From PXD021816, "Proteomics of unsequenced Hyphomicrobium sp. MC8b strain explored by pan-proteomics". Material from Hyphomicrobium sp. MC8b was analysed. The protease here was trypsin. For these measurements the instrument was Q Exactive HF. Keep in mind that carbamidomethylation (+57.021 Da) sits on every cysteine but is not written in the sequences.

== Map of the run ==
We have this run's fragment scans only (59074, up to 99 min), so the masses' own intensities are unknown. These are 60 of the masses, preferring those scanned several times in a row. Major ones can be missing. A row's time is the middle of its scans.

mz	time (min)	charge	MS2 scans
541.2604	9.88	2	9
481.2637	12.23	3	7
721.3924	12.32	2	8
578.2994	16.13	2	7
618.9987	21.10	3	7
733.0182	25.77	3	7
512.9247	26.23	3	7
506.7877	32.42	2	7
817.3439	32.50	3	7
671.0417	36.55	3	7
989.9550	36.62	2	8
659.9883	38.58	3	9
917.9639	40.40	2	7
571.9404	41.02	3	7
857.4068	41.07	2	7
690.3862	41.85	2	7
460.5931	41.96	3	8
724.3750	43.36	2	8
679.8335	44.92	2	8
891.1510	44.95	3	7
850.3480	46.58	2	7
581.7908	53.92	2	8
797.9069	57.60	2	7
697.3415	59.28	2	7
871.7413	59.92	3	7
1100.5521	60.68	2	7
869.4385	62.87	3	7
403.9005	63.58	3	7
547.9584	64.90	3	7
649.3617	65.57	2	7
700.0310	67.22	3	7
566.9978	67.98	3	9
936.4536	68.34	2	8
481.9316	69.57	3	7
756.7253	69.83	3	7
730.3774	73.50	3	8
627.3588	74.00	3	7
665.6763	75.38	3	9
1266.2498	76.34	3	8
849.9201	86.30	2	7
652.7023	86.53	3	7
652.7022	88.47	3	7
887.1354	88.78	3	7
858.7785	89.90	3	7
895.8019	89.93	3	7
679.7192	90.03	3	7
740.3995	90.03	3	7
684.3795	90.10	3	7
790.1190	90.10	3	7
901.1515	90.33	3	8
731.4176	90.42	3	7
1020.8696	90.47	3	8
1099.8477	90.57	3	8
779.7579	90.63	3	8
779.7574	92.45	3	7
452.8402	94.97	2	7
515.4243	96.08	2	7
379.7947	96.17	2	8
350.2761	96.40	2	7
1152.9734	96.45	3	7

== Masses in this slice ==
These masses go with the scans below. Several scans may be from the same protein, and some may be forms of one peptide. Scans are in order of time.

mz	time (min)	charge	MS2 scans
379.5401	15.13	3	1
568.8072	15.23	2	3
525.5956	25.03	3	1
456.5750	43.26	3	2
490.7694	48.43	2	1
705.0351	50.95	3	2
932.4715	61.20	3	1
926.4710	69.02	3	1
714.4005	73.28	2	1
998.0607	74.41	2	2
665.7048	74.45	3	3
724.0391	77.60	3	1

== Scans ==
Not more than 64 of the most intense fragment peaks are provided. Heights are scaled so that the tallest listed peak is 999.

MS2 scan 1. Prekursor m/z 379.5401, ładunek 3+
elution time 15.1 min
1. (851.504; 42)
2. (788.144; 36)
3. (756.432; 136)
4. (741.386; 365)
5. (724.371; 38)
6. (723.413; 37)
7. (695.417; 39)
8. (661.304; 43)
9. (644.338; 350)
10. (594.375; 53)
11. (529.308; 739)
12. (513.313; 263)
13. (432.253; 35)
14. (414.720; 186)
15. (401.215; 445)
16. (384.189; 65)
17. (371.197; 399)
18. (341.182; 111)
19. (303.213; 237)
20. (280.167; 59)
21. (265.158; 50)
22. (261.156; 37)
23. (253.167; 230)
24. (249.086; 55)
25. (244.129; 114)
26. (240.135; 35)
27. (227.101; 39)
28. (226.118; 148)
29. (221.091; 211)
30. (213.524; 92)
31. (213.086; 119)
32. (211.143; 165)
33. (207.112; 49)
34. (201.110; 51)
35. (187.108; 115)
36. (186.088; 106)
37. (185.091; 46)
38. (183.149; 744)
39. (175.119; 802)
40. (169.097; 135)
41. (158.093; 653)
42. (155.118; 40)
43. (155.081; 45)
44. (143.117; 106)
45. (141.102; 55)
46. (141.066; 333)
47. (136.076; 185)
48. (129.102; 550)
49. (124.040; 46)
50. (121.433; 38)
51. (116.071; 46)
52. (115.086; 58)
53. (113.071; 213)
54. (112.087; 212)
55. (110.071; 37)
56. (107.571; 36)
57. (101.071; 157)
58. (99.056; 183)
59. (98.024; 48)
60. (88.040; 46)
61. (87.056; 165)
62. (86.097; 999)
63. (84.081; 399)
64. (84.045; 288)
Fragment assignments: immonium E-18 = 84.05; immonium K-17 = 84.08; immonium L/I = 86.10; a1 = 87.06; immonium D = 88.04; immonium R-17 = 112.09; internal AP-28 = 141.10; a2 = 158.09; internal AP = 169.10; y1 = 175.12; internal PL-28 = 183.15; internal PD-28 = 185.09; b2 = 186.09; y3(2+) = 201.11; internal PL = 211.14; internal PD = 213.09; internal PE = 227.10; internal DK = 244.13; y4(2+) = 265.16; internal PDK = 341.18; y6(2+) = 371.20; y3-17 = 384.19; y3 = 401.22; y4 = 529.31; y5 = 644.34; y6-17 = 724.37; y6 = 741.39
First choice: NAPLPDKPER (secure)

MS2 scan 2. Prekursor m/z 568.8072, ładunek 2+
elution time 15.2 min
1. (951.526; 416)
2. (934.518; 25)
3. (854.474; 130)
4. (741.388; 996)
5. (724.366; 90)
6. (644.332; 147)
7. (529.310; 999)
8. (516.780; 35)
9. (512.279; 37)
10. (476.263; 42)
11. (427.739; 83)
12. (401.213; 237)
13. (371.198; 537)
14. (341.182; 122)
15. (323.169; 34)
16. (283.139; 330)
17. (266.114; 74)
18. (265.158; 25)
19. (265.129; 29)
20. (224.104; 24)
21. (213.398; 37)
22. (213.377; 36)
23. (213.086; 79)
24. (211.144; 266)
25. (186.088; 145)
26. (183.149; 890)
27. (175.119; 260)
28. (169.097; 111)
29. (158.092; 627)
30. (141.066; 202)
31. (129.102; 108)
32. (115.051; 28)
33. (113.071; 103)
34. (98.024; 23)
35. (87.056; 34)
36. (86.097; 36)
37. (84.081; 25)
Same neutral mass as scan 1, at another charge and at about the same time. Shared peaks include that scan's b2, y1, y3, y4, y5, y6 and y6(2+).
Fragment assignments: immonium K-17 = 84.08; immonium L/I = 86.10; a1 = 87.06; a2 = 158.09; internal AP = 169.10; y1 = 175.12; internal PL-28 = 183.15; b2 = 186.09; internal PL = 211.14; internal PD = 213.09; b3-18 = 265.13; b3-17 = 266.11; b3 = 283.14; internal PDK = 341.18; y6(2+) = 371.20; y3 = 401.21; y7(2+) = 427.74; y8(2+) = 476.26; y4-17 = 512.28; y4 = 529.31; y5 = 644.33; y6-17 = 724.37; y6 = 741.39; y7 = 854.47; y8 = 951.53
First choice: NAPLPDKPER (secure)

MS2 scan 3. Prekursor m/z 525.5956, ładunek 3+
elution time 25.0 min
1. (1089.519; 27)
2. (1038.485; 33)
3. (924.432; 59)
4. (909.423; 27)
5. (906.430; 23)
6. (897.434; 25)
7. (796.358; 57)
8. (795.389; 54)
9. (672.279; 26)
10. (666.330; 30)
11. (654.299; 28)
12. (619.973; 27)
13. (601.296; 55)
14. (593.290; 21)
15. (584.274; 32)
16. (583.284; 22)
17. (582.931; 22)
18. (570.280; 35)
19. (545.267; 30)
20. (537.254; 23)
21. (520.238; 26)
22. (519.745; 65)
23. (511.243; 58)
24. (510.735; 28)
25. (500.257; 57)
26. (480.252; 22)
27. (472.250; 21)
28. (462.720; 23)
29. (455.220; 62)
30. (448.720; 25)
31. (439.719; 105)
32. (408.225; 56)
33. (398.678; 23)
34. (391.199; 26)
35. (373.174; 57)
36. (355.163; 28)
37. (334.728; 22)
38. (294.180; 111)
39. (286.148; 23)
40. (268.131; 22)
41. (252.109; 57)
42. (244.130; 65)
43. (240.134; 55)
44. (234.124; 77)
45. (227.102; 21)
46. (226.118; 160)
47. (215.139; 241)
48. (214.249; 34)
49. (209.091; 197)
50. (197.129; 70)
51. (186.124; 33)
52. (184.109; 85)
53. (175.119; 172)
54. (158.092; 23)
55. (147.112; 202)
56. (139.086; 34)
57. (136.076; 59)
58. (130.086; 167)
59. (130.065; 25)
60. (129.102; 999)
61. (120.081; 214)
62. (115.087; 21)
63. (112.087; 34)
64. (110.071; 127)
Fragment assignments: immonium H = 110.07; immonium R-17 = 112.09; immonium F = 120.08; y1-18 = 129.10; y1-17 = 130.09; y1 = 147.11; b2-18 = 226.12; b2-17 = 227.10; b2 = 244.13; y2 = 294.18; b3-18 = 355.16; b3 = 373.17; y3-17 = 391.20; y3 = 408.23; internal ISDR = 472.25; y8(2+) = 545.27; b9(2+) = 584.27; y9-17(2+) = 593.29; y10(2+) = 666.33; y8 = 1089.52
First choice: DKEISDRWHNFK (secure)

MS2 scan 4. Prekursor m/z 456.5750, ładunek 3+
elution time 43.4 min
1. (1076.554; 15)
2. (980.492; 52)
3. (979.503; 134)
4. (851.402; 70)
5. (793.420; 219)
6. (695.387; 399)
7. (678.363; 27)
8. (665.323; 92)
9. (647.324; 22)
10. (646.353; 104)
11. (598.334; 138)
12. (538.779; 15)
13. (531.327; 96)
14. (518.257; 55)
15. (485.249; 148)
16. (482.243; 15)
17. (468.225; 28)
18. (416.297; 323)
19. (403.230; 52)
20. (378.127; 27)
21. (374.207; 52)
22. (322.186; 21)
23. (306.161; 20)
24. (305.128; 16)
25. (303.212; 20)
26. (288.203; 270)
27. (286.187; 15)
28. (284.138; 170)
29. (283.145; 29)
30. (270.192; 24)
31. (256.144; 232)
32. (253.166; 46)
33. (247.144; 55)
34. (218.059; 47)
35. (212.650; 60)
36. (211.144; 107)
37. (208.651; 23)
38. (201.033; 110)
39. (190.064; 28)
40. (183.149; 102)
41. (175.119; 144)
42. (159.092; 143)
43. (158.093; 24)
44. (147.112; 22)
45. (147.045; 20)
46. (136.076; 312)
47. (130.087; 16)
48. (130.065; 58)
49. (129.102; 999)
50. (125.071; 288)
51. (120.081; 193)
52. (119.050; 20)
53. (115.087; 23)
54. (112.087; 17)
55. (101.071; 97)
Fragment assignments: immonium R-17 = 112.09; immonium F = 120.08; y1-18 = 129.10; y1-17 = 130.09; immonium Y = 136.08; y1 = 147.11; immonium W = 159.09; y3(2+) = 208.65; y2-17 = 286.19; y2 = 303.21; internal FDD = 378.13; y3 = 416.30; y4 = 531.33; y8(2+) = 538.78; y5 = 646.35; y6 = 793.42; y7 = 979.50; y8 = 1076.55
First choice: YKPWFDDLRK (secure)

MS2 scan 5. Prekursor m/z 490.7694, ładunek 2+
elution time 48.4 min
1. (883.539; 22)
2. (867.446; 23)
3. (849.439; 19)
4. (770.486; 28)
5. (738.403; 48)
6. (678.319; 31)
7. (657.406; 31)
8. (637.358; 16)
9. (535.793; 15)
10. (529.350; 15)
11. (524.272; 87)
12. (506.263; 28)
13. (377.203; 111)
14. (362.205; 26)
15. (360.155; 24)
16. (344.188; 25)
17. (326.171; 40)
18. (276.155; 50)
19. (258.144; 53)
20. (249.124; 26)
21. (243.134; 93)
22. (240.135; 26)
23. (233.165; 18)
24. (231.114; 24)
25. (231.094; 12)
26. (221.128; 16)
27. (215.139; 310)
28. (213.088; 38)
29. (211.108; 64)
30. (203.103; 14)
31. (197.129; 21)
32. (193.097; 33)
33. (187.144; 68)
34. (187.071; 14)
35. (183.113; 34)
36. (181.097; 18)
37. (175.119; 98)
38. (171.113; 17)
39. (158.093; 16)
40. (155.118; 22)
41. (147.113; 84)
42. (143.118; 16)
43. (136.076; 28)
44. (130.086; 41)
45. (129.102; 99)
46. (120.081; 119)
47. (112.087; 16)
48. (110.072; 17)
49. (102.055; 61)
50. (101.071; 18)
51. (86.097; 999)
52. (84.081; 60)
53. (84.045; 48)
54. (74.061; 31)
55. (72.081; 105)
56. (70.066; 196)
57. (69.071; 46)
Fragment assignments: immonium T = 74.06; immonium E-18 = 84.05; immonium K-17 = 84.08; immonium L/I = 86.10; immonium E = 102.06; immonium F = 120.08; y1-18 = 129.10; y1-17 = 130.09; y1 = 147.11; a2 = 215.14; internal FT-28 = 221.13; internal FT-18 = 231.11; b2 = 243.13; internal FT = 249.12; y2-18 = 258.14; y2 = 276.16; b3-18 = 326.17; internal TLF = 362.21; y3 = 377.20; y4-18 = 506.26; y4 = 524.27; y5 = 637.36; y6 = 738.40; y7-18 = 849.44; y7 = 867.45
First choice: IETLFTEK (secure)

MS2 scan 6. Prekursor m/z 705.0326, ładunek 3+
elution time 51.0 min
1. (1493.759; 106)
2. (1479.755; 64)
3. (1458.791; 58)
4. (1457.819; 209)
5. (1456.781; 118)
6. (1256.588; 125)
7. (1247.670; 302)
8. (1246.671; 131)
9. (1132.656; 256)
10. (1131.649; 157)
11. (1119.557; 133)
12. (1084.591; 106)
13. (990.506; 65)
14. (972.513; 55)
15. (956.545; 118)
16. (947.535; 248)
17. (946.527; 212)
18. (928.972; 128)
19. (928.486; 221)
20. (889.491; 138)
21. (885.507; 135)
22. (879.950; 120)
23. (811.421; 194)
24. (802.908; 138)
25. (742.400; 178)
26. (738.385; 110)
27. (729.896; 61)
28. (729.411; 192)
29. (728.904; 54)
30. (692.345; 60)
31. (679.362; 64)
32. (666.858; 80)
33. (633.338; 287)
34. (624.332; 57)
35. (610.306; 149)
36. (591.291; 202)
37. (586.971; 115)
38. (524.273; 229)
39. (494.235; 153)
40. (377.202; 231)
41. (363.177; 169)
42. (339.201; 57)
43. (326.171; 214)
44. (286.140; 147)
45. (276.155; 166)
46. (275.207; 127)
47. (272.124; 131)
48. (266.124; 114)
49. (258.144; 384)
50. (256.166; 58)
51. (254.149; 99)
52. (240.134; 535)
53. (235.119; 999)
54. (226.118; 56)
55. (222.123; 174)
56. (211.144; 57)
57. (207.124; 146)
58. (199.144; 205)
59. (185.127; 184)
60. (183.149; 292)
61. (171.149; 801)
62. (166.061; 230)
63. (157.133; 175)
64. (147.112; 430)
Relative to scan 5, the neutral mass is about 1132.55 Da heavier. The peaks in common include that scan's y1, y2, y3 and y4.
Fragment assignments: y1 = 147.11; b2-18 = 240.13; b2 = 258.14; y2 = 276.16; internal PHQ = 363.18; y3 = 377.20; internal HQLD = 494.24; y4 = 524.27; y14(3+) = 586.97; internal PHQLD = 591.29; y10-18(2+) = 624.33; y10(2+) = 633.34; y12-18(2+) = 738.39; y13-17(2+) = 802.91; y13(2+) = 811.42; y14(2+) = 879.95; y15(2+) = 928.49; y8-18 = 990.51; y10-18 = 1247.67; y12 = 1493.76
First choice: EKPHQLDEKIET[Formyl]LFTEK (favoured)

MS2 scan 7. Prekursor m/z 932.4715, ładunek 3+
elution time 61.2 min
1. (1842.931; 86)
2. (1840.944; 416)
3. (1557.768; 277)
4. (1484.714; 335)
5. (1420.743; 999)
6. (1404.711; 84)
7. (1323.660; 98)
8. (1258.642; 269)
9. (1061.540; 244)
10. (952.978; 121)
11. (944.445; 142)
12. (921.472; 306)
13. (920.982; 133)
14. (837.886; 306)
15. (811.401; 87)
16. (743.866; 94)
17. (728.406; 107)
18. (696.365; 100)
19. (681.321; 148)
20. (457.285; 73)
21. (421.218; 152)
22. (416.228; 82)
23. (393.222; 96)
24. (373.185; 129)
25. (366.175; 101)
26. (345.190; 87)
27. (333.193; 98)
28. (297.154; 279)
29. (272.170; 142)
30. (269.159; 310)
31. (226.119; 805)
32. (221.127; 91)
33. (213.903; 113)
Fragment assignments: b3 = 226.12; a4 = 269.16; y2 = 272.17; b4 = 297.15; internal PGAF = 373.19; internal PSVH = 421.22; y4 = 457.29; y13(2+) = 811.40; y16-64(2+) = 920.98; y16(2+) = 952.98; y12-64 = 1420.74; y12 = 1484.71; y16-64 = 1840.94
First choice: APGAFSASTVPSVHPYVM[Oxidation]MNYLGKPR selected as M+2 (uncertain); alternatively APGAFSASTVPSVHPYVMM[Oxidation]NYLGKPR selected as M+2 (uncertain)

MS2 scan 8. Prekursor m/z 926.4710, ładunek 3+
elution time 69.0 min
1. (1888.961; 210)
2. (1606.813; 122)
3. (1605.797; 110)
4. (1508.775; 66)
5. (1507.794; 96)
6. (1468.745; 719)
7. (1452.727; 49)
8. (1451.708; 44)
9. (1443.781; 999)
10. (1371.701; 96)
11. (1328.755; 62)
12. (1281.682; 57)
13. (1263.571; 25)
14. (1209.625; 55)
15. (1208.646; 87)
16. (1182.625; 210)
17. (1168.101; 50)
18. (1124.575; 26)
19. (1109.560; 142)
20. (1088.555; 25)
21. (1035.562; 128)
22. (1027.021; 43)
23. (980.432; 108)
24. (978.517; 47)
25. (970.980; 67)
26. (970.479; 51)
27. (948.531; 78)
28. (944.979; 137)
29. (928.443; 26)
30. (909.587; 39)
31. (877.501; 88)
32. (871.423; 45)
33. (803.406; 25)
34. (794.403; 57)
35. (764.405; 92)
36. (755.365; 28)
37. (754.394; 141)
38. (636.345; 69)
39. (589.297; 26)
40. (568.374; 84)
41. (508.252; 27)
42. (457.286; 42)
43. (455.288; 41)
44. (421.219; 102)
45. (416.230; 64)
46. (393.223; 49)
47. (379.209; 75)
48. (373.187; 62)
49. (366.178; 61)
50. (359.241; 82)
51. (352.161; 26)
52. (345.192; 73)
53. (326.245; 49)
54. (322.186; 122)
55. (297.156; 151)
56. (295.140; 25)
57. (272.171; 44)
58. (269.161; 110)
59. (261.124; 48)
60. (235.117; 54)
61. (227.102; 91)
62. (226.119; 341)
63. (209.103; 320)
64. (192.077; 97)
Fragment assignments: b3 = 226.12; a4 = 269.16; y2 = 272.17; b4 = 297.16; internal PGAF = 373.19; internal PSVH = 421.22; y4 = 457.29; y13(2+) = 803.41; b10-18 = 871.42; y16(2+) = 944.98; y8 = 978.52; y19(2+) = 1088.56; y9 = 1109.56; y11 = 1371.70; y12-17 = 1451.71; y12 = 1468.75; y13 = 1605.80; y13+i = 1606.81; y16 = 1888.96
First choice: APGAFSASTVPSVHPYVMMNYLGKPR (probable)

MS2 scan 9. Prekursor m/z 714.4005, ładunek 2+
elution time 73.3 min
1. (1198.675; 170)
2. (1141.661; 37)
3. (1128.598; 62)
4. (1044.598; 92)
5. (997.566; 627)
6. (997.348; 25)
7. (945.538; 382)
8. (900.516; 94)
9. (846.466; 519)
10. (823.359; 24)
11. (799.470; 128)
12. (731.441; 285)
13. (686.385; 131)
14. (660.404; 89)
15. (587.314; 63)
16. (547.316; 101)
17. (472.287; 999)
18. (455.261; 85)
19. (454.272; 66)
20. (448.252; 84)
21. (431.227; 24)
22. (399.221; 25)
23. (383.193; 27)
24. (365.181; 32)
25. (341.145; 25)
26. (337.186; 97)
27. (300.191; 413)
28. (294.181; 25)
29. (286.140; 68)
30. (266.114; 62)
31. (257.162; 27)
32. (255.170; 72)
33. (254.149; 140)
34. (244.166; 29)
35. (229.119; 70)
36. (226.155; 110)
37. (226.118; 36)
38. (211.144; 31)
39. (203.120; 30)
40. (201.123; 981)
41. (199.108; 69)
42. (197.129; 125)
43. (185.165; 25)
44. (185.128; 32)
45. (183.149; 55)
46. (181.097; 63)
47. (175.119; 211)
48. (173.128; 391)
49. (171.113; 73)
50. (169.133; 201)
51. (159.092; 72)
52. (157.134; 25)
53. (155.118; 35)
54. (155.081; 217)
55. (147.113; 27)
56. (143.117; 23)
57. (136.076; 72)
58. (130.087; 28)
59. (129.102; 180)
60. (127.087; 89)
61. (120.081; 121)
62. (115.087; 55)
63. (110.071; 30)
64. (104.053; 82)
Fragment assignments: y1 = 175.12; a2 = 201.12; b2 = 229.12; internal GPV = 254.15; y2-17 = 257.16; b3 = 286.14; internal LVS = 300.19; b4-18 = 365.18; b4 = 383.19; internal VDAL = 399.22; y4-17 = 431.23; y4 = 448.25; y5 = 547.32; y6 = 660.40; y7 = 731.44; y8 = 846.47; y9 = 945.54; y10 = 1044.60; y11 = 1141.66; y12 = 1198.68
First choice: VEGPVVDALVSSVR selected as M+1 (secure)

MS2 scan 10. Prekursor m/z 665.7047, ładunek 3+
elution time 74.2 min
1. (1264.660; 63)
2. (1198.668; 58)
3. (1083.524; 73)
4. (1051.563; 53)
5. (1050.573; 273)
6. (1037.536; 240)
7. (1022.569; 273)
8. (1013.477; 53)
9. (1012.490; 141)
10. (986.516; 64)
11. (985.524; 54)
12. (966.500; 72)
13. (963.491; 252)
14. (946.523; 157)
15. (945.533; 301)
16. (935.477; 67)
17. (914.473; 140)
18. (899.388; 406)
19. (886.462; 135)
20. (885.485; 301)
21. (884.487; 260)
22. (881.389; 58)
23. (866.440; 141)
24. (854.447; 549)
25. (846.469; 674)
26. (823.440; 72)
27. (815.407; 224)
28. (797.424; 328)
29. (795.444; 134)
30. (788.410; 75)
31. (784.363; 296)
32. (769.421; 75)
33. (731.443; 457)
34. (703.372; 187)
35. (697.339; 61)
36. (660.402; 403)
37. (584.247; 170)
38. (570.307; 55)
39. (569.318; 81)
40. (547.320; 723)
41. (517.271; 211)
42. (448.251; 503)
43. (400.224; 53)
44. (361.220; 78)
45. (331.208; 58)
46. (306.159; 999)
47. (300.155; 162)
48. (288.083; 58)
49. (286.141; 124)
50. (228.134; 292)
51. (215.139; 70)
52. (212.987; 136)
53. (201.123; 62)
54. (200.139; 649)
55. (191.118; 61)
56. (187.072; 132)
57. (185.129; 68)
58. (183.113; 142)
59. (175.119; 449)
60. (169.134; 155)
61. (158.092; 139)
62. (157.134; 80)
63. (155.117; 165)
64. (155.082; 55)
Fragment assignments: internal GP = 155.08; internal LA-28 = 157.13; y1-17 = 158.09; y1 = 175.12; internal LA = 185.13; internal EG = 187.07; a2 = 200.14; b2 = 228.13; internal VEG = 286.14; internal DAL = 300.16; y3 = 361.22; y4 = 448.25; b10-17(2+) = 517.27; y5 = 547.32; b5 = 569.32; y6 = 660.40; y7 = 731.44; b7 = 797.42; y8 = 846.47; b8 = 854.45; y17(2+) = 884.49; y9 = 945.53; a10 = 1022.57; b10 = 1050.57; y12 = 1198.67; b12 = 1264.66
First choice: NLANRVEGPVVDALVSSVR (secure)
Probable second peptide in the scan: FLLHYNFPPYSVGEVGR/3 at m/z 665.68, with y3 = 331.21; y7 = 703.37; b6 = 788.41; y8 = 866.44; b7 = 935.48; y9 = 963.49

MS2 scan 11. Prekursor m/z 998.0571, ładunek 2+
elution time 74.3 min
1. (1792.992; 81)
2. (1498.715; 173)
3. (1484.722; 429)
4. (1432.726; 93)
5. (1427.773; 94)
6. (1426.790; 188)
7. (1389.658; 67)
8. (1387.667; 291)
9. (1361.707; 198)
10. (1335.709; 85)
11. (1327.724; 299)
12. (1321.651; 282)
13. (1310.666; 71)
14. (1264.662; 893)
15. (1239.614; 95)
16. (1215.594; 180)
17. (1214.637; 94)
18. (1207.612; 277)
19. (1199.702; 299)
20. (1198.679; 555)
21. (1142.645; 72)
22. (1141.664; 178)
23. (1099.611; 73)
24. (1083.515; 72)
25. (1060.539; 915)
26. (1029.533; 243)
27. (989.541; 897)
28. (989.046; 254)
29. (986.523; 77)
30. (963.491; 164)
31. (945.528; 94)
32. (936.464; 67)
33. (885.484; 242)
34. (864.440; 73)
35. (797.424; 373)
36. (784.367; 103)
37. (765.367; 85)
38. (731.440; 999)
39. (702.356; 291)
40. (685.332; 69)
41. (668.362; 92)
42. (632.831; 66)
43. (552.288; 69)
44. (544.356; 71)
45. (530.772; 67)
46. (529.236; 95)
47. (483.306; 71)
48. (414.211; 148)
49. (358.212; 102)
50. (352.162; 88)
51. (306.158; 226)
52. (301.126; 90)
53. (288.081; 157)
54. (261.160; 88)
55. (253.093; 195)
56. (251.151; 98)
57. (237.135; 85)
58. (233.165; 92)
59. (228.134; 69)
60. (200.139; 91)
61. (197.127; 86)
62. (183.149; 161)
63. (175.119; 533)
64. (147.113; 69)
Same neutral mass as scan 10, at another charge and at about the same time. Recurring here: that scan's b2, b7, b12, y1, y7, y9 and y12.
Fragment assignments: y1 = 175.12; internal PV = 197.13; a2 = 200.14; b2 = 228.13; b5-17 = 552.29; b12(2+) = 632.83; b13(2+) = 668.36; y7 = 731.44; b7 = 797.42; y9 = 945.53; prec-18(2+) = 989.05; prec-17(2+) = 989.54; y11 = 1141.66; y12 = 1198.68; b12 = 1264.66; y13 = 1327.72; b13 = 1335.71; y14 = 1426.79
First choice: NLANRVEGPVVDALVSSVR (secure)
Probable second peptide in the scan: FLLHYNFPPYSVGEVGR/2 at m/z 998.01, with b2 = 261.16; y9 = 963.49; y10 = 1060.54; y11 = 1207.61; y12 = 1321.65; y13 = 1484.72

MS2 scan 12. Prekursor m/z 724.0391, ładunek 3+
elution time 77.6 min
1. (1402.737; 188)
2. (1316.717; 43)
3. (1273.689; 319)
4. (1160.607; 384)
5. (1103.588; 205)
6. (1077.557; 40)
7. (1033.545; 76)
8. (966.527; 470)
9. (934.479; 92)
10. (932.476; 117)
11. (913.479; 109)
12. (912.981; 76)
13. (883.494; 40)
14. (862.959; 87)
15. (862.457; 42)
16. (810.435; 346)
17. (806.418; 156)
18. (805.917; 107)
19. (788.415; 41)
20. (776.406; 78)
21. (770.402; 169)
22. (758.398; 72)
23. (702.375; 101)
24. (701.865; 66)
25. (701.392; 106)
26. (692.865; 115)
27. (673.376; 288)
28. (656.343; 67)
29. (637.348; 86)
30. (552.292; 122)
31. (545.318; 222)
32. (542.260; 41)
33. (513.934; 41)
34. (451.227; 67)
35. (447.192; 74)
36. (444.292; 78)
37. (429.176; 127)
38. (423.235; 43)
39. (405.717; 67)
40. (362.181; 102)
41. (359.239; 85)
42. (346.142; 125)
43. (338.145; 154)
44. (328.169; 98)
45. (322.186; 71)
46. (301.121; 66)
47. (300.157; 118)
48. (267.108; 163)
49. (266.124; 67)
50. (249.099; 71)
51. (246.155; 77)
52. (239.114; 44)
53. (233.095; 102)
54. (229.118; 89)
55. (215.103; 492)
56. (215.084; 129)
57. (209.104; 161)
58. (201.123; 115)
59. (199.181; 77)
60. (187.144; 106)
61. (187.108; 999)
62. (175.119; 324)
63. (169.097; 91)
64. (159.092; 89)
Fragment assignments: immonium W = 159.09; y1 = 175.12; a2 = 187.11; internal AH = 209.10; internal MT-18 = 215.08; b2 = 215.10; internal MT = 233.10; internal HE-28 = 239.11; y2 = 246.16; internal HE-18 = 249.10; internal HQ = 266.12; internal HE = 267.11; internal ELG = 300.16; internal LAH = 322.19; internal AHE = 338.15; b3 = 346.14; y3 = 359.24; y6(2+) = 405.72; internal TLAH = 423.24; b4-18 = 429.18; b4 = 447.19; internal LAHE = 451.23; b5-18 = 542.26; y4 = 545.32; y9(2+) = 552.29; y11(2+) = 637.35; y5-17 = 656.34; y5 = 673.38; y12-18(2+) = 692.87; y12(2+) = 701.87; y13(2+) = 770.40; y14(2+) = 805.92; y14(2+)+i = 806.42; y6 = 810.44; y15(2+) = 862.46; y15(2+)+i = 862.96; y16(2+) = 912.98; y16(2+)+i = 913.48; y8 = 966.53; y9 = 1103.59; y10 = 1160.61; y11 = 1273.69; y12 = 1402.74
First choice: DVMTLAHELGHGVHQWLAR (secure)

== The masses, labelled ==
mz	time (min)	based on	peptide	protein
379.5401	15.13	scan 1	NAPLPDKPER	Oligoendopeptidase F (A0A1I7MWQ5)
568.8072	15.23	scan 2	NAPLPDKPER	Oligoendopeptidase F (A0A1I7MWQ5)
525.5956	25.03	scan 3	DKEISDRWHNFK	Oligoendopeptidase F (A0A1I7MWQ5)
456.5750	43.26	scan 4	YKPWFDDLRK	Oligoendopeptidase F (A0A1I7MWQ5)
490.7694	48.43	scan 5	IETLFTEK	Oligoendopeptidase F (A0A1I7MWQ5)
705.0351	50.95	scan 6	EKPHQLDEKIET[Formyl]LFTEK (uncertain)	Oligoendopeptidase F (A0A1I7MWQ5), if the peptide is right
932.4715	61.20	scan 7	APGAFSASTVPSVHPYVM[Oxidation]MNYLGKPR selected as M+2 (site uncertain)	Oligoendopeptidase F (A0A1I7MWQ5)
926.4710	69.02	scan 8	APGAFSASTVPSVHPYVMMNYLGKPR	Oligoendopeptidase F (A0A1I7MWQ5)
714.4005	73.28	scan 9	VEGPVVDALVSSVR selected as M+1	Oligoendopeptidase F (A0A1I7MWQ5)
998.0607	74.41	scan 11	NLANRVEGPVVDALVSSVR	Oligoendopeptidase F (A0A1I7MWQ5)
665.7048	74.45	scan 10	NLANRVEGPVVDALVSSVR	Oligoendopeptidase F (A0A1I7MWQ5)
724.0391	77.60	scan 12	DVMTLAHELGHGVHQWLAR	Oligoendopeptidase F (A0A1I7MWQ5)

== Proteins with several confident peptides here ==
- Scans 1, 2, 3, 4, 5, 7, 8, 9, 10, 11 and 12: 8 peptides of Oligoendopeptidase F (SAMN04488557_0610, A0A1I7MWQ5, Hyphomicrobium facile). These scans cover residues 157-166, 176-183, 258-269, 276-294, 323-332 and 376-420 of its 615 residues. Scan 6 may belong here too.